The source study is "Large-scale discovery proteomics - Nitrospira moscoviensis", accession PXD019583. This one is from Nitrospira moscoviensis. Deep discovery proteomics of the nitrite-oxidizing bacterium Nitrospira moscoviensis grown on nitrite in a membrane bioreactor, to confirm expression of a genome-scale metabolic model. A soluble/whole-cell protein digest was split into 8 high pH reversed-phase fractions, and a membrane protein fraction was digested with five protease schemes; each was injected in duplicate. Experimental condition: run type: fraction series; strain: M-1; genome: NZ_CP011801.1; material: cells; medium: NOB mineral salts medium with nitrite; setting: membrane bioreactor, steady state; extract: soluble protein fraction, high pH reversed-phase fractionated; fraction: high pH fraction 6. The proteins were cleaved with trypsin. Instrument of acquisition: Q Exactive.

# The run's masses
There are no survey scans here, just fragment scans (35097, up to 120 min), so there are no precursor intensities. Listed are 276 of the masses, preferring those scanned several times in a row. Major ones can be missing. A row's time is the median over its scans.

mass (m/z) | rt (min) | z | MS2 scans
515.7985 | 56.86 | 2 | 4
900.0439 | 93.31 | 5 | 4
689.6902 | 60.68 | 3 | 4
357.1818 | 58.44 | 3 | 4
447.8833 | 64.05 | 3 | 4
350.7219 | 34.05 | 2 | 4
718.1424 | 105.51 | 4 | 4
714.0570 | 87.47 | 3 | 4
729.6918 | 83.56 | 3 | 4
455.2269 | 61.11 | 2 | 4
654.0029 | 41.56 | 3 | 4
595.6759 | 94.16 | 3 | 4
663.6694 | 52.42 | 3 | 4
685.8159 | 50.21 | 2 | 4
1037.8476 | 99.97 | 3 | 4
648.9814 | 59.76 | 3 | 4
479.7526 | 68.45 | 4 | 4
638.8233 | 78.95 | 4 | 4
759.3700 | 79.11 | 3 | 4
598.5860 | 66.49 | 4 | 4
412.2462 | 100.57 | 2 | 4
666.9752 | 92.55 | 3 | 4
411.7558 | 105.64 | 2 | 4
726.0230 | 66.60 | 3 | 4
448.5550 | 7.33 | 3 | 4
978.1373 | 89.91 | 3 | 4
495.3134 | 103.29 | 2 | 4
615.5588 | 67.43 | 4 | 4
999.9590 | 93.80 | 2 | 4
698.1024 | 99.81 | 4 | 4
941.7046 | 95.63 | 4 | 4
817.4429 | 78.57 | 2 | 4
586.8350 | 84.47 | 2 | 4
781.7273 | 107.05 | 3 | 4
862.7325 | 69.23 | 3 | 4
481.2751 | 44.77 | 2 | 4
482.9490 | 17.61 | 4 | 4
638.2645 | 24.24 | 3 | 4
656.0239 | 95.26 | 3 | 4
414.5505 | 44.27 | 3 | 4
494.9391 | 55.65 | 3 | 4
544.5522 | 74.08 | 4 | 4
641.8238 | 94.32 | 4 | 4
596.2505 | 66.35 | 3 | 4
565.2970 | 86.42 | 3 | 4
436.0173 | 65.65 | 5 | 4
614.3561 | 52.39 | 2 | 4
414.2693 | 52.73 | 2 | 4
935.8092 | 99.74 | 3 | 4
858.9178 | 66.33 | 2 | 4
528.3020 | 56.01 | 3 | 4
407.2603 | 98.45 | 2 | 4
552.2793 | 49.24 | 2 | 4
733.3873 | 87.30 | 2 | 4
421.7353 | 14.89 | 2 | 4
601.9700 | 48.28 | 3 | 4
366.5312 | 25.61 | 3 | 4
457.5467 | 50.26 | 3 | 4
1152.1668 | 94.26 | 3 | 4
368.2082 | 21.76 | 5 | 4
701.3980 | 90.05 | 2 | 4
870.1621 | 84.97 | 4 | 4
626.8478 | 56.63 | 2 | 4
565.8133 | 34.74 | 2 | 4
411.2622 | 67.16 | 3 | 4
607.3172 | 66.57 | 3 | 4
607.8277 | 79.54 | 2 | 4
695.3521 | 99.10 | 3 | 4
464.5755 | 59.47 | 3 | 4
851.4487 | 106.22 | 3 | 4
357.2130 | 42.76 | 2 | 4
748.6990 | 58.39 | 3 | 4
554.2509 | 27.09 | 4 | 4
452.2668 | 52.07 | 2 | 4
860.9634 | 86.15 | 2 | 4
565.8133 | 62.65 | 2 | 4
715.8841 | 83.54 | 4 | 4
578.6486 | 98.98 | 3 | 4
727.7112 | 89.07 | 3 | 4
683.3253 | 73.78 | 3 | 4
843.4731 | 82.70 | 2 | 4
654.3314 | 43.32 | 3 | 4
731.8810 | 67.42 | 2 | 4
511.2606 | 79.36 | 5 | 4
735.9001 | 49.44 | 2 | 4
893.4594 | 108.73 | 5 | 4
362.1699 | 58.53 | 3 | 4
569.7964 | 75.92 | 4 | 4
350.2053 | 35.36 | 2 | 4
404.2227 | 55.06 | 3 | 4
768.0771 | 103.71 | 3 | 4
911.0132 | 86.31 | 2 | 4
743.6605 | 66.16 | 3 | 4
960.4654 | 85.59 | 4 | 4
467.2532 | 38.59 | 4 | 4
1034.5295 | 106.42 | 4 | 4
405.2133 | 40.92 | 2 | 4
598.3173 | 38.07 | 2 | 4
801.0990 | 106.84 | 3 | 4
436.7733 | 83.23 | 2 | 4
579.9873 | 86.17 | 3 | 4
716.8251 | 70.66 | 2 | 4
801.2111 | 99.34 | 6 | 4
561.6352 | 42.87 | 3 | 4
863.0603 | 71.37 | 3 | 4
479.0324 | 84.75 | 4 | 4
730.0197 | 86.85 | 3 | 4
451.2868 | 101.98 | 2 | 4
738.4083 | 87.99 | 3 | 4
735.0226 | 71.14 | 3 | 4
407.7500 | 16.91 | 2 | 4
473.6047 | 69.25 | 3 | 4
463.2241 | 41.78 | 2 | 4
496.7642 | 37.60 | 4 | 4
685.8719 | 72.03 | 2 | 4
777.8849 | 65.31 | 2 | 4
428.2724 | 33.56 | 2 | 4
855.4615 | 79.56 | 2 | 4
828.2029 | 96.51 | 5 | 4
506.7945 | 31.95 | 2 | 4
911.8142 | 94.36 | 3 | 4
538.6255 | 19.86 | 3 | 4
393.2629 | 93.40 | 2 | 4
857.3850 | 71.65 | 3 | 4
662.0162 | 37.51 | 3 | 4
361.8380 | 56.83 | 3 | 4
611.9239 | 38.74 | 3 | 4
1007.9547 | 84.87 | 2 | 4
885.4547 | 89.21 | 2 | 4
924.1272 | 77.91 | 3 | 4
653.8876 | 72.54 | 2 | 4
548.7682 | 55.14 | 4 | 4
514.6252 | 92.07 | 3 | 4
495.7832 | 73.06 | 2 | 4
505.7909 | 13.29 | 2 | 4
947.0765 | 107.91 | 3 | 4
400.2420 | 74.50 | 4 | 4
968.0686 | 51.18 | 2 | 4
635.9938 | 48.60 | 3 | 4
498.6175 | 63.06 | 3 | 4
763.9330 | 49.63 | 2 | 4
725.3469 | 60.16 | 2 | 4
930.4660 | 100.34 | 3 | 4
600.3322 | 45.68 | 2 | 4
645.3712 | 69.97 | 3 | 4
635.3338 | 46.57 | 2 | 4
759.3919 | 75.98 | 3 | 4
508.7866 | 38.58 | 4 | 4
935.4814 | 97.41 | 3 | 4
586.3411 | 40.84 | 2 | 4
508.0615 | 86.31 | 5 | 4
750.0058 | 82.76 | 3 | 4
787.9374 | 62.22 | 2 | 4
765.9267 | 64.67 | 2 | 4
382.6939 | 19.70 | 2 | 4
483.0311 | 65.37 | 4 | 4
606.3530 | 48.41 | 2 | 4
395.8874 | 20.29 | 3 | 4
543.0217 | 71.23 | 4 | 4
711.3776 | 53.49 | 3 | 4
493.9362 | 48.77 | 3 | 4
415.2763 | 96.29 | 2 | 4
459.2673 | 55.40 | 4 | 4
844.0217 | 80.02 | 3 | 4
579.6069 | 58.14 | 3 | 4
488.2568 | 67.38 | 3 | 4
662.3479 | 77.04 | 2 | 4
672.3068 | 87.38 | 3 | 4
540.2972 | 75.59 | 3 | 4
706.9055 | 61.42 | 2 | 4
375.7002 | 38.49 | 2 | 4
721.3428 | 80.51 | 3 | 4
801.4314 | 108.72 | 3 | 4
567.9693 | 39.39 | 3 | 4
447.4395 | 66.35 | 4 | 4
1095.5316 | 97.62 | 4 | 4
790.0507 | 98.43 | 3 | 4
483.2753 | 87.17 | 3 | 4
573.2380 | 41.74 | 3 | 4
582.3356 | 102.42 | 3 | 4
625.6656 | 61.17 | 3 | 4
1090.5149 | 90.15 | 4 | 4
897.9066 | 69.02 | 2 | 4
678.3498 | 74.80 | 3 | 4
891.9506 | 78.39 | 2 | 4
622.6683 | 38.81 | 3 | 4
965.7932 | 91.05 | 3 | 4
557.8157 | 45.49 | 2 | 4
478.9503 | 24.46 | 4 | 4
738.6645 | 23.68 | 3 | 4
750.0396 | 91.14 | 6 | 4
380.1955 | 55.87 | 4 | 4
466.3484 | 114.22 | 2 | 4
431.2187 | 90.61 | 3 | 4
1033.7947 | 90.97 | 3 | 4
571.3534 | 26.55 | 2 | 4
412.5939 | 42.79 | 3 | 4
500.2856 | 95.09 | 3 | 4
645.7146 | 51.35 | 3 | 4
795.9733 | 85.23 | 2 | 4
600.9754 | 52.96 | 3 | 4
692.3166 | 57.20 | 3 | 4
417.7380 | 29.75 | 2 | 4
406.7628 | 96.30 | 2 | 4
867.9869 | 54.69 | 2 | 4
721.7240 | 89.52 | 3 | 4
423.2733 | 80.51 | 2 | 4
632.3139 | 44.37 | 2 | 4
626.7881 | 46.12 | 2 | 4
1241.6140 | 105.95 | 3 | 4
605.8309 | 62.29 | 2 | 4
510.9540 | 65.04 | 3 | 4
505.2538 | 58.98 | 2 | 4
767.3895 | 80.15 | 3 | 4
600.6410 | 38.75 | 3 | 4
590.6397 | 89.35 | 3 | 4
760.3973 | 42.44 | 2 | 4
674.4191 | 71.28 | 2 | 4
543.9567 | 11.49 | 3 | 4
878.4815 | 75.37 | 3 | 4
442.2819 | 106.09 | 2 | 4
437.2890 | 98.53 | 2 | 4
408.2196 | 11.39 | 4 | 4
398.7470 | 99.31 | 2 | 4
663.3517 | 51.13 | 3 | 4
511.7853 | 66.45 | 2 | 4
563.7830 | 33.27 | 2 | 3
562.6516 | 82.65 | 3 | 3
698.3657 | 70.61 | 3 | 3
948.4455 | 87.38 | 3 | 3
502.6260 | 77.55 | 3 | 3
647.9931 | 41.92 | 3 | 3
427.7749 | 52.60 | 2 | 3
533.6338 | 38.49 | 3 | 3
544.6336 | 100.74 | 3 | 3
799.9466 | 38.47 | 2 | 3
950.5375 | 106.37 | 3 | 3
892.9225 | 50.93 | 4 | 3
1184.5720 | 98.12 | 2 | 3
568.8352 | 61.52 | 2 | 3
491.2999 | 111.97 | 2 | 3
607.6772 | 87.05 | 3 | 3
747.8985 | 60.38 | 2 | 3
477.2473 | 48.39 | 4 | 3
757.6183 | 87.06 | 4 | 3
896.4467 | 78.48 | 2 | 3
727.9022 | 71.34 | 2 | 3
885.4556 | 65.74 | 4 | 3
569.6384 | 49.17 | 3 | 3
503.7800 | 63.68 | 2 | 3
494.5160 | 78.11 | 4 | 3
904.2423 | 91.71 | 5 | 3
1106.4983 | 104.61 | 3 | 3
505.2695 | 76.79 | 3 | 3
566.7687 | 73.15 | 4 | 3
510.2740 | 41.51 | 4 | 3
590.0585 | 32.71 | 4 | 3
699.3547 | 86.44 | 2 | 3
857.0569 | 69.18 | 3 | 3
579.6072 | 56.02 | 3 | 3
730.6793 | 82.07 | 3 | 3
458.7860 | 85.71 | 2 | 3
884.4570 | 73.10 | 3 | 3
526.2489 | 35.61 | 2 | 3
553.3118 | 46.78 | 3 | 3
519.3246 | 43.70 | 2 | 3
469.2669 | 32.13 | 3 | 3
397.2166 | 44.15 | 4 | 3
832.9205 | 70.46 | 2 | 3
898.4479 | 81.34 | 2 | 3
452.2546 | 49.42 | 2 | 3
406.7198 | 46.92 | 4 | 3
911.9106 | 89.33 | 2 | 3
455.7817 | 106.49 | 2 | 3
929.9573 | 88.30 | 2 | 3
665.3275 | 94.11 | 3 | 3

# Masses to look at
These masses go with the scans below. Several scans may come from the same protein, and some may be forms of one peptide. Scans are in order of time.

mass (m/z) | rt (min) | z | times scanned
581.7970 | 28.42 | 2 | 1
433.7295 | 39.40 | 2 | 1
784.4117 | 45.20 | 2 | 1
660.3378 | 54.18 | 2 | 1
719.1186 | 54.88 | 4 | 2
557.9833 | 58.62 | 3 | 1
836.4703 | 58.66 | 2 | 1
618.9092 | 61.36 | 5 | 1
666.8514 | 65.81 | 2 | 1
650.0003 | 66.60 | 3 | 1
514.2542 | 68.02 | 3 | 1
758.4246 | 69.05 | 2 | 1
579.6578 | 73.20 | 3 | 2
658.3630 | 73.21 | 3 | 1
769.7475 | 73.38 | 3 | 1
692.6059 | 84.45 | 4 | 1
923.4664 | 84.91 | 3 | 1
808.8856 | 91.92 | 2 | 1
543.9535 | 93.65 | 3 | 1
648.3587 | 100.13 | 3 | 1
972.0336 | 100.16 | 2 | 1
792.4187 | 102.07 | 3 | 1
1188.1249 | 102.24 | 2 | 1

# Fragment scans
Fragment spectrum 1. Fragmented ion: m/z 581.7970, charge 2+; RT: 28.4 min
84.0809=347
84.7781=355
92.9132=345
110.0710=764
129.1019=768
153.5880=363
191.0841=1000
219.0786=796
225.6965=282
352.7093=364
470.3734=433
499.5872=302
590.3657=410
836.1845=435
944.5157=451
Identified fragments: 944.52: y8+; 219.08: b2+; 129.10: y1-H2O+; 191.08: a2+; 84.08: immonium K-NH3; 110.07: immonium H
Peptide call: M[Oxidation]ATEVFHALK
Reliability: 60%

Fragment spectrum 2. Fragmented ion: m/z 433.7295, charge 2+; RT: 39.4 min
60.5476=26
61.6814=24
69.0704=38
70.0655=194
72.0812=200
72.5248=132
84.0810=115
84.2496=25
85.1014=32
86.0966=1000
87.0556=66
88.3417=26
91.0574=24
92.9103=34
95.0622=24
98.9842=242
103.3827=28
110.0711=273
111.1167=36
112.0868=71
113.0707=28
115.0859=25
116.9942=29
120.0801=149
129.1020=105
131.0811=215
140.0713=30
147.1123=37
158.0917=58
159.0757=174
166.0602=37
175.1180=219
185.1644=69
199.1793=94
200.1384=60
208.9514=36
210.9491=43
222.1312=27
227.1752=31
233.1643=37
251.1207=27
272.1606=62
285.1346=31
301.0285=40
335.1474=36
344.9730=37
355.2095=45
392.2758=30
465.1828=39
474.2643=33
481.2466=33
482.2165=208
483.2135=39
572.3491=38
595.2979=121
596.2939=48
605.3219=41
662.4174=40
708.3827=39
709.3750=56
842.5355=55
Identified fragments: 175.12: y1+; 335.15: y2+; 482.22: y3+; 595.30: y4+; 708.38: y5+; 159.08: b2+; 272.16: b3+; 158.09: y1-NH3+; 465.18: y3-NH3+; 131.08: a2+; 199.18: internal LI-CO; 227.18: internal LI; 86.10: immonium L/I; 112.09: immonium R-NH3; 120.08: immonium F
Peptide call: SALIFC[Carbamidomethyl]R
Reliability: 99%

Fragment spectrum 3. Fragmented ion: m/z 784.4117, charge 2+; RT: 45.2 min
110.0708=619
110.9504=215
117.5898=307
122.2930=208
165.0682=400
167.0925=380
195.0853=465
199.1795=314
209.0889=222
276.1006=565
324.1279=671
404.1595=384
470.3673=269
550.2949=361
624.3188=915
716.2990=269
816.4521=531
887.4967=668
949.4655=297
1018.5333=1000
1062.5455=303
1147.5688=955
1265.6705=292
Identified fragments: 816.45: y8+; 887.50: y9+; 1018.53: y10+; 1147.57: y11+; 550.29: b5+; 199.18: a2+; 167.09: internal GH-CO; 195.09: internal GH; 324.13: internal GHE; 110.07: immonium H
Peptide call: IIGHEMAGTVVEVGR
Reliability: 90%

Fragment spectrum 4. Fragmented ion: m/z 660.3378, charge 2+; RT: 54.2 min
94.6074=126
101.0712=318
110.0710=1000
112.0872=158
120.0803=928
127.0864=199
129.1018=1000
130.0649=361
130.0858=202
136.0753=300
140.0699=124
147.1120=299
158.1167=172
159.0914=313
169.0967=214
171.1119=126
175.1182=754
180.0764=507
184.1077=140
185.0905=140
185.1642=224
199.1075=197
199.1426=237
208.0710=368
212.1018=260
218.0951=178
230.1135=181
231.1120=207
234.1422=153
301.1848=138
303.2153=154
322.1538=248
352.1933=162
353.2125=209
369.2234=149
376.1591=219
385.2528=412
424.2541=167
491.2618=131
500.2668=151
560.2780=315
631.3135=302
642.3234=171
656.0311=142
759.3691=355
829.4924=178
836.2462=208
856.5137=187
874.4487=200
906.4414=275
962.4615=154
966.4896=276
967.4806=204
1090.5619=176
Identified fragments: 175.12: y1+; 369.22: y3+; 500.27: y4+; 759.37: y7+; 906.44: y8+; 1090.56: y10+; 230.11: b2+; 352.19: y3-NH3+; 212.10: b2-H2O+; 631.31: b6-NH3+; 101.07: a1+; 112.09: immonium R-NH3; 120.08: immonium F
Peptide call: QTALFSATMPPR
Reliability: 99%

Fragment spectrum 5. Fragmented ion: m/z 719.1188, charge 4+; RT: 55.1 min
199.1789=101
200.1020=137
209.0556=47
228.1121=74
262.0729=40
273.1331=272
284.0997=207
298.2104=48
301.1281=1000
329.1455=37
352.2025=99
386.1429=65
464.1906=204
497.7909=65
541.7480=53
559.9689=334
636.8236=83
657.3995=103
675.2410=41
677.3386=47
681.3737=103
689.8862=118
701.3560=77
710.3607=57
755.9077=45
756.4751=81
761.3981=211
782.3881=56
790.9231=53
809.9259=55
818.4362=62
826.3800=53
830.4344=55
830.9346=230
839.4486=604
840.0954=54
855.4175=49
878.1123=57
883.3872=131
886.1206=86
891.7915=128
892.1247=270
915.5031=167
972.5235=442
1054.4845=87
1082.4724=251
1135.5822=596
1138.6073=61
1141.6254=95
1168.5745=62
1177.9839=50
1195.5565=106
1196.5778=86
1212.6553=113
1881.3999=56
Identified fragments: 352.20: y6++; 689.89: y12++; 790.92: y14++; 839.45: y15++; 559.97: y15+++; 891.79: y24+++; 200.10: b2+; 1082.47: b10+; 541.75: b10++; 1195.56: b11+; 681.37: y12-NH3++; 830.93: y15-NH3++; 1054.48: a10+; 892.12: y24+++ iso1
Peptide call: AQGGERPEQEIPAMPVRPPEFGRPAR via the M+1 peak
Reliability: 60%

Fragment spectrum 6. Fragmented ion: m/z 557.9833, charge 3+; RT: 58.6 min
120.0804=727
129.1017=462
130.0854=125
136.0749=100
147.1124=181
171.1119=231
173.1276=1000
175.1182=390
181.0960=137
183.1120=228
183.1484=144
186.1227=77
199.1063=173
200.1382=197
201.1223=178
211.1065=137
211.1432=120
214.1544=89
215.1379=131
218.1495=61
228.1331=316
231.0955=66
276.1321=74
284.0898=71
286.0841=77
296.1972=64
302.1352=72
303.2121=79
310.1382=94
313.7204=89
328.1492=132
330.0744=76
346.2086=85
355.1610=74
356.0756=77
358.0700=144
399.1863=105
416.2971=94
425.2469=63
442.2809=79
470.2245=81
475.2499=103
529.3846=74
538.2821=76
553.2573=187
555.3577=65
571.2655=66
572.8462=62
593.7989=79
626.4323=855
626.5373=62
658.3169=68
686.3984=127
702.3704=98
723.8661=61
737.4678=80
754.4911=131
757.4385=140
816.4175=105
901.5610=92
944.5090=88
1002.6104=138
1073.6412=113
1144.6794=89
Identified fragments: 175.12: y1+; 303.21: y2+; 416.30: y3+; 529.38: y4+; 626.43: y5+; 313.72: y5++; 754.49: y6+; 901.56: y7+; 1002.61: y8+; 1073.64: y9+; 1144.68: y10+; 572.85: y10++; 201.12: b2+; 200.14: y3-NH3++; 737.47: y6-NH3+; 183.11: b2-H2O+; 173.13: a2+; 171.11: internal PT-CO; 181.10: internal PT-H2O; 183.15: internal LP-CO; 199.11: internal PT; 211.14: internal LP; 231.10: internal TE; 276.13: internal FQ; 302.14: internal TEA; 310.14: internal PTE-H2O; 328.15: internal PTE; 399.19: internal PTEA; 470.22: internal PTEAA; 120.08: immonium F
Peptide call: SLPTEAATFQPILKR
Reliability: 99%
Probably mixed in: LNLEEMKNNLEQAK, charge 3, m/z 558.62; its peaks: 147.11: y1+; 218.15: y2+; 228.13: b2+; 346.21: y3+; 475.25: y4+; 816.42: y7+; 944.51: y8+

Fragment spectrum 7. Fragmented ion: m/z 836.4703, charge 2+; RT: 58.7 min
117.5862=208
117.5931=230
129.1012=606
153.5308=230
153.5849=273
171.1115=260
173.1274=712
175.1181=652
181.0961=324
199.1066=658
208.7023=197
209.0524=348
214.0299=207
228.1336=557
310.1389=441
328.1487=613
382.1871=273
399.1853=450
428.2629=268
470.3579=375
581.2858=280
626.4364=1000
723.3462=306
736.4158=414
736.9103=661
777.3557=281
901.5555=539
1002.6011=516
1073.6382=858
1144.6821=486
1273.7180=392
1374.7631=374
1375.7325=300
The same neutral mass as scan 6, in a different charge state and at about the same time. Shared peaks include scan 6's y1+, y5+, y7+, y8+, y9+ and y10+.
Identified fragments: 175.12: y1+; 626.44: y5+; 901.56: y7+; 1002.60: y8+; 1073.64: y9+; 1144.68: y10+; 1273.72: y11+; 1374.76: y12+; 736.42: y13++; 581.29: b6-H2O+; 173.13: a2+; 171.11: internal PT-CO; 181.10: internal PT-H2O; 199.11: internal PT; 310.14: internal PTE-H2O; 328.15: internal PTE; 399.19: internal PTEA
Peptide call: SLPTEAATFQPILKR
Reliability: 99%

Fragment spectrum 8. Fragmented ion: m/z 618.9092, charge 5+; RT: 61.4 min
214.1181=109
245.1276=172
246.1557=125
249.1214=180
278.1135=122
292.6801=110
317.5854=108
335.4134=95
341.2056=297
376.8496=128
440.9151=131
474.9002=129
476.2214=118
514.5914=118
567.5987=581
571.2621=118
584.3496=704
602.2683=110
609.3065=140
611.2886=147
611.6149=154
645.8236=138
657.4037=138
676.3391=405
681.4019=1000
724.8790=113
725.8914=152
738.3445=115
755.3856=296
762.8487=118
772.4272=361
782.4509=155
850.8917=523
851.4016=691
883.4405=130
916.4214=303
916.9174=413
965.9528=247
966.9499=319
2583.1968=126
Identified fragments: 584.35: y5+; 292.68: y5++; 681.40: y6+; 341.21: y6++; 782.45: y7+; 676.34: b12++; 474.90: b13+++; 850.89: b15++; 567.60: b15+++; 916.42: b16++; 611.29: b16+++; 965.95: b17++; 214.12: internal VN; 278.11: internal NY; 916.92: b16++ iso1
Peptide call: AHQLVEAGHRHDAYDMVVNYTPPALQR via the M+2 peak
Reliability: 90%

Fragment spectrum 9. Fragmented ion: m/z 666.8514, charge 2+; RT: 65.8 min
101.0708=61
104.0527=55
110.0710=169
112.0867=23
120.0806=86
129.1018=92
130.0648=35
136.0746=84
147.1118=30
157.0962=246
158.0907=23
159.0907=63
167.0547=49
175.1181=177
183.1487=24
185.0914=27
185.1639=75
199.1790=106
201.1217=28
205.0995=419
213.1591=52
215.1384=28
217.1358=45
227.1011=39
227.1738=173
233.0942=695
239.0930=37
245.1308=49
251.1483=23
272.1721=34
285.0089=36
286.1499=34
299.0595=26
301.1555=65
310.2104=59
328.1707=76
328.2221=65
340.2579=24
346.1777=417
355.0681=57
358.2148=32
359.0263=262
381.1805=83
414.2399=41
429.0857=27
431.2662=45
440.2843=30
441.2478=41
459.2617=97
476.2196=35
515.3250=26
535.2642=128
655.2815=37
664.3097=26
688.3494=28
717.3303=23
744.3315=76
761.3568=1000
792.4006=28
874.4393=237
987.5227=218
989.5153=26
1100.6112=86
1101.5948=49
Identified fragments: 175.12: y1+; 535.26: y4+; 664.31: y5+; 761.36: y6+; 381.18: y6++; 874.44: y7+; 987.52: y8+; 1100.61: y9+; 233.09: b2+; 346.18: b3+; 459.26: b4+; 158.09: y1-NH3+; 286.15: y2-NH3+; 744.33: y6-NH3+; 328.17: b3-H2O+; 441.25: b4-H2O+; 205.10: a2+; 431.27: a4+; 199.18: internal IL-CO; 217.14: internal MI-CO; 227.10: internal PE; 227.17: internal IL; 245.13: internal MI; 340.26: internal ILL; 358.21: internal MIL; 101.07: immonium Q; 104.05: immonium M; 112.09: immonium R-NH3
Peptide call: TMILLPETMQR
Reliability: 99%

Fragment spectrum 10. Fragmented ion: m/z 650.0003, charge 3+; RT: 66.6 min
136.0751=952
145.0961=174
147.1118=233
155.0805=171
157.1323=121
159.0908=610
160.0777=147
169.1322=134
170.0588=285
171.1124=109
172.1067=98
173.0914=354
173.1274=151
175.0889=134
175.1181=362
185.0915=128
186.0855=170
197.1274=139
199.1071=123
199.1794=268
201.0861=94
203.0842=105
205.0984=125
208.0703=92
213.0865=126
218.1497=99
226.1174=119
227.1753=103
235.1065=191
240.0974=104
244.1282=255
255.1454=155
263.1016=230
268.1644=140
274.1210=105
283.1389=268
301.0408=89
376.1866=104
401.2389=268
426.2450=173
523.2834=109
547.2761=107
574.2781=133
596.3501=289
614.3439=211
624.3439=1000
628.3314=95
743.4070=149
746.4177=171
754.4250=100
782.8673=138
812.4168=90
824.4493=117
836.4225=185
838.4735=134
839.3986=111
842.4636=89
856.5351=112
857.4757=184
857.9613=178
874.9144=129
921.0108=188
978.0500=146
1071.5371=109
Identified fragments: 175.12: y1+; 426.25: y4+; 624.34: y6+; 836.42: y8+; 547.28: y10++; 173.09: b2+; 244.13: b3+; 255.15: y2-NH3+; 155.08: b2-H2O+; 226.12: b3-H2O+; 145.10: a2+; 268.16: internal PGL; 159.09: immonium W
Peptide call: TAAAPGLTATAWPDPTPGPR
Reliability: 90%

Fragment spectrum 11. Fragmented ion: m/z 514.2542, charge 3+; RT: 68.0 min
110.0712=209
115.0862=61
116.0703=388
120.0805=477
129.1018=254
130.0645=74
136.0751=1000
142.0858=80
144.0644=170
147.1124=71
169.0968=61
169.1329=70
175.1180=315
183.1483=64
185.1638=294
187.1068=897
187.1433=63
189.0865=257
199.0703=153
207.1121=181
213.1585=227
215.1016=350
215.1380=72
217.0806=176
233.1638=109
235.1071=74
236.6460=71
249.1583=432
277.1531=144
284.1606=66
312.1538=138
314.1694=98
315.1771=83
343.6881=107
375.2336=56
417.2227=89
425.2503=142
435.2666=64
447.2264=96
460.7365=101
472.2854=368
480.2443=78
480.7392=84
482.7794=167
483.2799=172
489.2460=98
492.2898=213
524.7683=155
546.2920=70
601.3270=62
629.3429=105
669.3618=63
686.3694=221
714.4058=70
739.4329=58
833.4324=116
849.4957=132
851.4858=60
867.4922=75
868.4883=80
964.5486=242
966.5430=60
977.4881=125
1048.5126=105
Identified fragments: 175.12: y1+; 435.27: y3+; 492.29: y4+; 629.34: y5+; 315.18: y5++; 686.37: y6+; 343.69: y6++; 833.43: y7+; 417.22: y7++; 460.74: y8++; 977.49: y9+; 489.25: y9++; 1048.51: y10+; 524.77: y10++; 217.08: b2+; 480.24: y9-H2O++; 480.74: y9-NH3++; 199.07: b2-H2O+; 312.15: b3-H2O+; 189.09: a2+; 187.14: internal TL-CO; 207.11: internal YA-CO; 215.14: internal TL; 235.11: internal YA; 249.16: internal LY-CO; 277.15: internal LY; 110.07: immonium H; 120.08: immonium F; 136.08: immonium Y
Peptide call: DTLYAGSFGHGIFR
Reliability: 99%

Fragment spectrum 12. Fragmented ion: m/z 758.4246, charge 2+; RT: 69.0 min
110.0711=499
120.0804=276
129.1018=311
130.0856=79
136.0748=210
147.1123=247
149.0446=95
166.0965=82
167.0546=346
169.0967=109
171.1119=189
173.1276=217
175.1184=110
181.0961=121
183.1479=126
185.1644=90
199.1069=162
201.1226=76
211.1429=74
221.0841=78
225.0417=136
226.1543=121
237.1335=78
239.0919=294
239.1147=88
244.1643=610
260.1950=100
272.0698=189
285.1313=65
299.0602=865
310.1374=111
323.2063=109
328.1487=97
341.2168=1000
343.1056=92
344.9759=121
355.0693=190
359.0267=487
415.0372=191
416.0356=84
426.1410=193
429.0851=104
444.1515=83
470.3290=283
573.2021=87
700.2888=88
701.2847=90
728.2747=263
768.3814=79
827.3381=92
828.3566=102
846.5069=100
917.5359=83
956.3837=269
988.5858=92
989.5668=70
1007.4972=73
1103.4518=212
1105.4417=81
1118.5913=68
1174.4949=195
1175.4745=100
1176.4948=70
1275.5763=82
Against scan 7, the neutral mass is about 156.09 Da lighter. Shifted by that mass: that scan's y8+ to 846.51 (y7+ here), y9+ to 917.54 (y8+ here), y10+ to 988.59 (y9+ here).
Identified fragments: 147.11: y1+; 260.20: y2+; 470.33: y4+; 846.51: y7+; 917.54: y8+; 988.59: y9+; 201.12: b2+; 129.10: y1-H2O+; 130.09: y1-NH3+; 173.13: a2+; 120.08: immonium F
Peptide call: SLPTEAATFQPILK
Reliability: 90%

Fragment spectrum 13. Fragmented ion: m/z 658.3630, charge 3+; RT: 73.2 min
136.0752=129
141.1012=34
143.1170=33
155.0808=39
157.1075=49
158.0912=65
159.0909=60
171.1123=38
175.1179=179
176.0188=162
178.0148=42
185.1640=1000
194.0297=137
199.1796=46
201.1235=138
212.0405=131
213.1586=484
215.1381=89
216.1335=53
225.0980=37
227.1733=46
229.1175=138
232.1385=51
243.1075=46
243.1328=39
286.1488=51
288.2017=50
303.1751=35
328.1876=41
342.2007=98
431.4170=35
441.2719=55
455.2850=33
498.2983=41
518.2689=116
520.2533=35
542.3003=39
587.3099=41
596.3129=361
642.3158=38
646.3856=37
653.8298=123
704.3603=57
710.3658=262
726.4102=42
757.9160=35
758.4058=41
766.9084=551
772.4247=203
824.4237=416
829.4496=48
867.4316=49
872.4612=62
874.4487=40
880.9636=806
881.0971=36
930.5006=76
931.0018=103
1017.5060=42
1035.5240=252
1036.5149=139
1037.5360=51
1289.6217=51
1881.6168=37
Identified fragments: 175.12: y1+; 232.14: y2+; 303.18: y3+; 518.27: y5+; 704.36: y7+; 867.43: y8+; 1035.52: y10+; 596.31: y11++; 653.83: y12++; 710.37: y13++; 766.91: y14++; 824.42: y15++; 880.96: y16++; 930.50: y17++; 213.16: b2+; 441.27: b4+; 157.11: y1-H2O+; 158.09: y1-NH3+; 286.15: y3-NH3+; 1017.51: y10-H2O+; 587.31: y11-H2O++; 1289.62: y12-NH3+; 757.92: y14-H2O++; 758.41: y14-NH3++; 872.46: y16-NH3++; 185.16: a2+; 199.18: internal LI-CO; 201.12: internal LD-CO; 227.17: internal LI; 229.12: internal LD; 328.19: internal VLD; 342.20: internal LDL; 455.29: internal LDLI; 498.30: internal LIDR; 136.08: immonium Y; 931.00: y17++ iso1
Peptide call: LVLDLIDRPAYSVSQAGR
Reliability: 99%

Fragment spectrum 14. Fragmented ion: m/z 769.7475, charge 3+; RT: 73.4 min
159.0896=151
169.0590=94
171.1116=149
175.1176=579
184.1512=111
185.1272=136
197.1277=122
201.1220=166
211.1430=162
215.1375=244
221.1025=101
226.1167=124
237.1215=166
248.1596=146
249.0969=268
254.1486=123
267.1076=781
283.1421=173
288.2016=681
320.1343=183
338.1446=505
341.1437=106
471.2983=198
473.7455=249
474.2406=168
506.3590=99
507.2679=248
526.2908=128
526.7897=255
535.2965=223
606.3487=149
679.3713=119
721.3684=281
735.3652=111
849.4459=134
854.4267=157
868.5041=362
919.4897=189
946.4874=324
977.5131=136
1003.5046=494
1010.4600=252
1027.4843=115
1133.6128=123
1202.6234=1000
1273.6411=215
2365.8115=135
Identified fragments: no assignments
Peptide call: unidentified

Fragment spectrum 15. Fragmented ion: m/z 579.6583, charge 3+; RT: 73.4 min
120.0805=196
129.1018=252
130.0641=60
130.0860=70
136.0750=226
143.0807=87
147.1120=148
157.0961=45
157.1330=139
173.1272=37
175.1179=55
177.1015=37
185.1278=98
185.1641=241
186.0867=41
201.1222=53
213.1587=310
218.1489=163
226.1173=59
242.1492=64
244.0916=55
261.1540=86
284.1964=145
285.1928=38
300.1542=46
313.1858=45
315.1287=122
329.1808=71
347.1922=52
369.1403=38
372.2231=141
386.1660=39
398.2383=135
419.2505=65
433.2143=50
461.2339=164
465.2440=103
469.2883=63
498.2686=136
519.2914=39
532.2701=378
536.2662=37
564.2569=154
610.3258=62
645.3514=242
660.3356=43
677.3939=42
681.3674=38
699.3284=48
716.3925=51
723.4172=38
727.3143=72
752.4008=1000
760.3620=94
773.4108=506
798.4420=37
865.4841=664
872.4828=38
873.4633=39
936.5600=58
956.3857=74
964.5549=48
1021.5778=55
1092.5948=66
Identified fragments: 147.11: y1+; 218.15: y2+; 347.19: y3+; 461.23: y4+; 532.27: y5+; 645.35: y6+; 716.39: y7+; 773.41: y8+; 872.48: y9+; 143.08: b2+; 313.19: b4+; 469.29: b5+; 752.40: b8+; 865.48: b9+; 964.55: b10+; 1021.58: b11+; 129.10: y1-H2O+; 130.09: y1-NH3+; 201.12: y2-NH3+; 329.18: y3-H2O+; 285.19: a4+; 936.56: a10+; 157.10: internal VG; 157.13: internal AI-CO; 185.13: internal AI; 185.16: internal LV-CO; 186.09: internal AN; 213.16: internal LV; 242.15: internal AGI; 244.09: internal NE; 300.15: internal ADL; 315.13: internal ANE; 386.17: internal ANEA
Peptide call: AAGIRPADLVGAIANEAK
Reliability: 99%
Probably mixed in: RFEMYNDTVLGFNK, charge 3, m/z 578.61; its peaks: 261.15: y2+; 433.21: b3+; 465.24: y4+; 564.26: b4+; 677.39: y6+; 956.39: b7+

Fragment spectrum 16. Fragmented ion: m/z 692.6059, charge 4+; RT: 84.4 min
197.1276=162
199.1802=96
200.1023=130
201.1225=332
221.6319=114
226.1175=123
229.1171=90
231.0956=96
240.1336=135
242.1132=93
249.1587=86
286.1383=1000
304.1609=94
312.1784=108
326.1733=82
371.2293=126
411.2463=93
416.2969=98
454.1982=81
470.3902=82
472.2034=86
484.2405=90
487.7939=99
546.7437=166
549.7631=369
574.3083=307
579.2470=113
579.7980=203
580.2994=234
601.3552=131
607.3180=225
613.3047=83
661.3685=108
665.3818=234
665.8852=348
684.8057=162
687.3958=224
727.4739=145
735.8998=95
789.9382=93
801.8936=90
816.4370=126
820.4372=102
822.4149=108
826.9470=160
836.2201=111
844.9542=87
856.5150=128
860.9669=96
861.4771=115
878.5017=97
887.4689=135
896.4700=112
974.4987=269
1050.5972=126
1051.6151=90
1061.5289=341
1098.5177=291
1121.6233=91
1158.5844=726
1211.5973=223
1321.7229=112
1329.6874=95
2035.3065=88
Identified fragments: 312.18: y2+; 411.25: y3+; 574.31: y4+; 687.40: y5+; 816.44: y6+; 887.47: y7+; 974.50: y8+; 1061.53: y9+; 1158.58: y10+; 579.80: y10++; 286.14: b3+; 472.20: internal PSSAE; 607.32: internal PSVSHV; 580.30: y10++ iso1
Peptide call: GLDIPSVSHVVNYDLPSSAEIYVHR
Reliability: 90%

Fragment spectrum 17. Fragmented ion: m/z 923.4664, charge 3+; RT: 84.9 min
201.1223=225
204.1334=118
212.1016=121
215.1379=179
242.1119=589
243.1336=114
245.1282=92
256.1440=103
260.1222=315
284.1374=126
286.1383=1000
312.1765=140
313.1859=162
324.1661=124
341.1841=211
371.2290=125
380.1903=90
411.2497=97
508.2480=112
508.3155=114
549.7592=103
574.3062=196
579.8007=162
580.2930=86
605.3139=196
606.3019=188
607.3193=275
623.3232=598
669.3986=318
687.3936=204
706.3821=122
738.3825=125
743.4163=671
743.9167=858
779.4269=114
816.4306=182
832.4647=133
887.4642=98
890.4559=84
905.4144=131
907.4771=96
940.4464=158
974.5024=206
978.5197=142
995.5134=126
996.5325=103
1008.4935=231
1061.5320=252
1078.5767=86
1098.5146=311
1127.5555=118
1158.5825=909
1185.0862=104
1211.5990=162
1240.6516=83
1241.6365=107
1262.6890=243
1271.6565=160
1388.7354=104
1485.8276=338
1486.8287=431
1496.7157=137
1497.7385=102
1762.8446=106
Identified fragments: 312.18: y2+; 411.25: y3+; 574.31: y4+; 687.39: y5+; 816.43: y6+; 887.46: y7+; 974.50: y8+; 1061.53: y9+; 1158.58: y10+; 579.80: y10++; 1271.66: y11+; 1762.84: y15+; 1185.09: y21++; 1241.64: y22++; 286.14: b3+; 1496.72: b14+; 1127.56: y20-H2O++; 313.19: internal VVN; 324.17: internal VSH; 508.25: internal PSVSH; 607.32: internal PSVSHV
Peptide call: GLDIPSVSHVVNYDLPSSAEIYVHR via the M+1 peak
Reliability: 99%

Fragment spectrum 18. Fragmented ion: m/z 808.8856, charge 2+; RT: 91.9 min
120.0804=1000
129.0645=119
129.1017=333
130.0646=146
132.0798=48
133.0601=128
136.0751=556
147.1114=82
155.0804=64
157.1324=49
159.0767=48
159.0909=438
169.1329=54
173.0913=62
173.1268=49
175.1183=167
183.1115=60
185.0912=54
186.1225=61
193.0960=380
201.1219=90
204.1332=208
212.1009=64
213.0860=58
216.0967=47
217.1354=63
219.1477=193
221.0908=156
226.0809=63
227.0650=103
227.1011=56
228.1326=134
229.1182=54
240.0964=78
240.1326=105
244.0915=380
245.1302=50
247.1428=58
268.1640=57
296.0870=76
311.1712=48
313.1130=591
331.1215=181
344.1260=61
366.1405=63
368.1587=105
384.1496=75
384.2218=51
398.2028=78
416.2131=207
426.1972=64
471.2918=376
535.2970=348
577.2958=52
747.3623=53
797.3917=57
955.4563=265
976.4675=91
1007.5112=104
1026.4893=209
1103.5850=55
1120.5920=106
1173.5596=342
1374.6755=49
Identified fragments: 175.12: y1+; 535.30: y5+; 797.39: y7+; 955.46: y9+; 1026.49: y10+; 1173.56: y11+; 244.09: b2+; 331.12: b3+; 226.08: b2-H2O+; 227.07: b2-NH3+; 313.11: b3-H2O+; 426.20: b4-H2O+; 216.10: a2+; 120.08: immonium F
Peptide call: DQSIFAGTFDGGVFR
Reliability: 99%

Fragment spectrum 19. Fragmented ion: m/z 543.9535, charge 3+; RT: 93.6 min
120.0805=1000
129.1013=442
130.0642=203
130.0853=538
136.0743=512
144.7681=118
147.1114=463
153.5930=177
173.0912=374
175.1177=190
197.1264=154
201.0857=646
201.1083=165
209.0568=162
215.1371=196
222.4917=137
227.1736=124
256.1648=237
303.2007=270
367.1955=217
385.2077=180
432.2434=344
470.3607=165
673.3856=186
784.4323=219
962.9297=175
Identified fragments: 147.11: y1+; 303.20: y3+; 432.24: y4+; 673.39: y6+; 201.09: b2+; 129.10: y1-H2O+; 130.09: y1-NH3+; 173.09: a2+; 256.16: internal IAA; 385.21: internal EIAA
Peptide call: AEEIAALMQQIEGVK
Reliability: 90%

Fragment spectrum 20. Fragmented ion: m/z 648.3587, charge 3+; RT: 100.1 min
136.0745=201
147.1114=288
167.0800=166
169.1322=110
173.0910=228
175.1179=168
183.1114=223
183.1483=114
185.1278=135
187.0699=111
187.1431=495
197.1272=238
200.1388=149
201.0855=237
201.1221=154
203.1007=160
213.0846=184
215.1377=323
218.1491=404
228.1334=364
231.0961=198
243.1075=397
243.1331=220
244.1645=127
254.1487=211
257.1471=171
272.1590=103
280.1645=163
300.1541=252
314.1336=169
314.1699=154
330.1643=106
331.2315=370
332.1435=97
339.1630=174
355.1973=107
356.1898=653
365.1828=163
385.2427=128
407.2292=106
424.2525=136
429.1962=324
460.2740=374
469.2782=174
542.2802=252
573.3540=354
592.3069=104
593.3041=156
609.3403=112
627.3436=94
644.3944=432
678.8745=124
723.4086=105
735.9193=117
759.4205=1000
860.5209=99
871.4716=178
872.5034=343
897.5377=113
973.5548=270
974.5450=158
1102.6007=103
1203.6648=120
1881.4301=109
Identified fragments: 147.11: y1+; 218.15: y2+; 331.23: y3+; 460.27: y4+; 573.35: y5+; 644.39: y6+; 759.42: y7+; 872.50: y8+; 973.55: y9+; 1102.60: y10+; 228.13: b2+; 356.19: b3+; 469.28: b4+; 627.34: b6+; 201.12: y2-NH3+; 339.16: b3-NH3+; 609.34: b6-H2O+; 723.41: b7-NH3+; 200.14: a2+; 185.13: internal AI; 187.07: internal DA; 187.14: internal TL-CO; 197.13: internal TL-H2O; 203.10: internal TE-CO; 213.08: internal TE-H2O; 215.14: internal TL; 231.10: internal TE; 243.11: internal NQ; 243.13: internal IE; 254.15: internal IGT-H2O; 272.16: internal IGT; 300.15: internal LDA; 314.13: internal TET-H2O; 314.17: internal AIE; 330.16: internal TLD; 332.14: internal TET; 385.24: internal IGTL; 429.20: internal DAIE
Peptide call: LNQIGTLTETLDAIELAK
Reliability: 99%

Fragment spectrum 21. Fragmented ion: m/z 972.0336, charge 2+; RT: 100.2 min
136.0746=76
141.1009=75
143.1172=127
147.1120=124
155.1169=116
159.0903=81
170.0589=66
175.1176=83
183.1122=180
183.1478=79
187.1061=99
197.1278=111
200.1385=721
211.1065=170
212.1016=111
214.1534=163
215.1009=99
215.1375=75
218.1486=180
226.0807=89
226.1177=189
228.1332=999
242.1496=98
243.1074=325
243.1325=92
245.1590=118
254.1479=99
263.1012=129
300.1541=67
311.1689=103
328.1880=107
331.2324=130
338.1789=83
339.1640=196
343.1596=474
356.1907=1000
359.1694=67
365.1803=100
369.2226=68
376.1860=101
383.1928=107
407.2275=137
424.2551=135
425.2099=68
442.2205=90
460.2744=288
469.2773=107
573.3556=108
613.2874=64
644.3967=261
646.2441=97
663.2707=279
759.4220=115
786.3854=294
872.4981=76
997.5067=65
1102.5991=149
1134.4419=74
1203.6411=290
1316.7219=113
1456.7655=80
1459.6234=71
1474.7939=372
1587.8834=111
The same neutral mass as scan 20, at another charge and at about the same time. Shared peaks include that scan's y2+, y3+, y4+, y5+, y6+, y7+, y8+ and y10+.
Identified fragments: 147.11: y1+; 218.15: y2+; 331.23: y3+; 460.27: y4+; 573.36: y5+; 644.40: y6+; 759.42: y7+; 872.50: y8+; 1102.60: y10+; 1203.64: y11+; 1316.72: y12+; 1474.79: y14+; 1587.88: y15+; 228.13: b2+; 356.19: b3+; 469.28: b4+; 211.11: b2-NH3+; 338.18: b3-H2O+; 339.16: b3-NH3+; 200.14: a2+; 197.13: internal TL-H2O; 214.15: internal QI-CO; 215.14: internal TL; 242.15: internal QI; 243.11: internal NQ; 243.13: internal IE; 300.15: internal LDA
Peptide call: LNQIGTLTETLDAIELAK
Reliability: 99%

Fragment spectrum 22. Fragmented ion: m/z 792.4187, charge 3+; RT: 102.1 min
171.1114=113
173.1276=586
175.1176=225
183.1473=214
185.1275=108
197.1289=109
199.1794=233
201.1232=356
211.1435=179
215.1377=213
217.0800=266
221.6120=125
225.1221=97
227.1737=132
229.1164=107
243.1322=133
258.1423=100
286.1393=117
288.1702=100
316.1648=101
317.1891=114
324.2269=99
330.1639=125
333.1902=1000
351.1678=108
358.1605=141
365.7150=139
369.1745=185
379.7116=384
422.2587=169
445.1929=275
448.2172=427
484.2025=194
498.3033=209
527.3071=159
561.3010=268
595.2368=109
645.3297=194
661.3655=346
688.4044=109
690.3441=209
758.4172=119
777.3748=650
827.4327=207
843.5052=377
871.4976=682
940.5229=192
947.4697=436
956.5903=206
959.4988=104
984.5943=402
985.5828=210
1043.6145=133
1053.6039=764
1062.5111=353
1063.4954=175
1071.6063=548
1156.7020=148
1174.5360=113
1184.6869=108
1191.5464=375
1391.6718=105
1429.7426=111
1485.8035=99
Identified fragments: 333.19: y2+; 448.22: y3+; 561.30: y4+; 690.34: y5+; 777.37: y6+; 947.47: y8+; 1062.51: y9+; 1191.55: y10+; 1391.67: y12+; 227.17: b2+; 498.30: b4+; 661.37: b5+; 758.42: b6+; 379.71: b6++; 871.50: b7+; 984.59: b8+; 1071.61: b9+; 1184.69: b10+; 1485.80: b13+; 316.16: y2-NH3+; 1174.54: y10-NH3+; 1053.60: b9-H2O+; 527.31: b9-H2O++; 199.18: a2+; 843.51: a7+; 956.59: a8+; 1043.61: a9+; 1156.70: a10+; 171.11: internal GL; 173.13: internal LS-CO; 183.15: internal PI-CO; 201.12: internal LS; 211.14: internal PI; 215.14: internal IE-CO; 217.08: internal SE; 225.12: internal IE-H2O; 229.12: internal LD; 243.13: internal IE; 258.14: internal GLS; 286.14: internal DGL; 324.23: internal PIL; 330.16: internal SIE; 358.16: internal IED; 445.19: internal SIED
Peptide call: LLDRYPILSIEDGLSELDWK
Reliability: 99%

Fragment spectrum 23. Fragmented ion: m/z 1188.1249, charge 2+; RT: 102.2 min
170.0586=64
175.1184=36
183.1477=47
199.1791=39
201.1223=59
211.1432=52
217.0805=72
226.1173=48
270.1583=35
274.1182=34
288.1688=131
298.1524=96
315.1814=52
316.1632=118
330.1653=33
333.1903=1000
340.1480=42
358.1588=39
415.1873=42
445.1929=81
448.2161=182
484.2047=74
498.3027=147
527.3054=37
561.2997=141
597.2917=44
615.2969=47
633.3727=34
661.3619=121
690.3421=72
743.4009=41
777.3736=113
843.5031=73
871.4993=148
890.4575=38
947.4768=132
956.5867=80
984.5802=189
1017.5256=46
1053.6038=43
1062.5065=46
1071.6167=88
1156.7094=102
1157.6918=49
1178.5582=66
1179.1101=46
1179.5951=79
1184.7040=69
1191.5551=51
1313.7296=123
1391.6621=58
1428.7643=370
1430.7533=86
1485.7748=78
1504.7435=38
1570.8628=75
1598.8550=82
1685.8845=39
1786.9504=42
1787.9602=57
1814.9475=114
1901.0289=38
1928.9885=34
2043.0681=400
The same neutral mass as scan 22, at another charge and at about the same time. The peaks in common include that scan's y3+, y4+, y5+, y6+, y8+, y9+, y10+ and y12+.
Identified fragments: 333.19: y2+; 448.22: y3+; 561.30: y4+; 690.34: y5+; 777.37: y6+; 890.46: y7+; 947.48: y8+; 1062.51: y9+; 1191.56: y10+; 1391.66: y12+; 1504.74: y13+; 1017.53: y17++; 498.30: b4+; 661.36: b5+; 871.50: b7+; 984.58: b8+; 1071.62: b9+; 1184.70: b10+; 1313.73: b11+; 1428.76: b12+; 1485.77: b13+; 743.40: b13++; 1598.86: b14+; 1685.88: b15+; 1814.95: b16+; 2043.07: b18+; 315.18: y2-H2O+; 316.16: y2-NH3+; 1053.60: b9-H2O+; 199.18: a2+; 633.37: a5+; 843.50: a7+; 956.59: a8+; 1156.71: a10+; 1786.95: a16+; 1179.11: precursor-H2O++; 1179.60: precursor-NH3++; 183.15: internal PI-CO; 201.12: internal LS; 211.14: internal PI; 217.08: internal SE; 330.17: internal SIE; 340.15: internal IED-H2O; 358.16: internal IED; 445.19: internal SIED; 1787.96: a16+ iso1
Peptide call: LLDRYPILSIEDGLSELDWK
Reliability: 99%

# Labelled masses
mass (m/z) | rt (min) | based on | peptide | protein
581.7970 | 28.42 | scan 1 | M[Oxidation]ATEVFHALK (uncertain) | eno, if the peptide is right
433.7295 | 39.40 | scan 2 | SALIFC[Carbamidomethyl]R | deaD
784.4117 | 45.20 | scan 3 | IIGHEMAGTVVEVGR | tdh
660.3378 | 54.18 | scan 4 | QTALFSATMPPR | deaD
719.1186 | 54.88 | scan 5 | AQGGERPEQEIPAMPVRPPEFGRPAR via the M+1 peak (uncertain) | deaD, if the peptide is right
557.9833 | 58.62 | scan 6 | SLPTEAATFQPILKR | Putative Glycosyl transferase, family 39 (A0A0K2GIN5)
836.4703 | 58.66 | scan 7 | SLPTEAATFQPILKR | Putative Glycosyl transferase, family 39 (A0A0K2GIN5)
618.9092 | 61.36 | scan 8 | AHQLVEAGHRHDAYDMVVNYTPPALQR via the M+2 peak | Iron-containing redox enzyme family protein (A0A0K2GDV4)
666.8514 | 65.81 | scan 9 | TMILLPETMQR | Putative Glycosyl transferase, family 39 (A0A0K2GIN5)
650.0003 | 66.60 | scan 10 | TAAAPGLTATAWPDPTPGPR | tdh
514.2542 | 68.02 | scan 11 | DTLYAGSFGHGIFR | Photosynthesis system II assembly factor Ycf48/Hcf136-like domain-containing protein (A0A0K2GAL8)
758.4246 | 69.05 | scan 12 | SLPTEAATFQPILK | Putative Glycosyl transferase, family 39 (A0A0K2GIN5)
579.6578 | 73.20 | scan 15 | AAGIRPADLVGAIANEAK | deaD
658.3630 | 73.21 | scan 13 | LVLDLIDRPAYSVSQAGR | Putative Type IV pili biogenesis protein PilQ (A0A0K2G9X9)
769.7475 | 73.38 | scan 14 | no label | -
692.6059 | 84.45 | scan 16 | GLDIPSVSHVVNYDLPSSAEIYVHR | deaD
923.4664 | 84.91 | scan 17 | GLDIPSVSHVVNYDLPSSAEIYVHR via the M+1 peak | deaD
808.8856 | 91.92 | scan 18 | DQSIFAGTFDGGVFR | Photosynthesis system II assembly factor Ycf48/Hcf136-like domain-containing protein (A0A0K2GAL8)
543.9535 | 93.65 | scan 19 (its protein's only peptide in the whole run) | AEEIAALMQQIEGVK | czcA (rests on one peptide)
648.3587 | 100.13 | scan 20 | LNQIGTLTETLDAIELAK | eno
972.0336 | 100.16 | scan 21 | LNQIGTLTETLDAIELAK | eno
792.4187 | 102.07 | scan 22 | LLDRYPILSIEDGLSELDWK | eno
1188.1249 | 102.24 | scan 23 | LLDRYPILSIEDGLSELDWK | eno

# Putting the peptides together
- Scans 2, 4, 15, 16 and 17: 4 peptides of DEAD-box ATP-dependent RNA helicase RhpA (deaD, A0A0K2GCU7). These scans cover residues 195-206, 263-269, 324-348 and 510-527 of its 576 residues. Scan 5 may belong here too.
- Scans 3 and 10: 2 peptides of Threonine 3-dehydrogenase, NAD(P)-binding (tdh, A0A0K2GJ09). These scans cover residues 7-26 and 60-74 of its 344 residues.
- Scans 6, 7, 9 and 12: 3 peptides of Putative Glycosyl transferase, family 39 (NITMOv2_4436, A0A0K2GIN5). These scans cover residues 520-545 of its 576 residues.
- Scans 11 and 18: 2 peptides of Photosynthesis system II assembly factor Ycf48/Hcf136-like domain-containing protein (NITMOv2_1472, A0A0K2GAL8). These scans cover residues 62-75 and 233-247 of its 354 residues.
- Scans 20, 21, 22 and 23: 2 peptides of Enolase (eno, A0A0K2GFS9). These scans cover residues 276-295 and 339-356 of its 428 residues. Scan 1 may belong here too.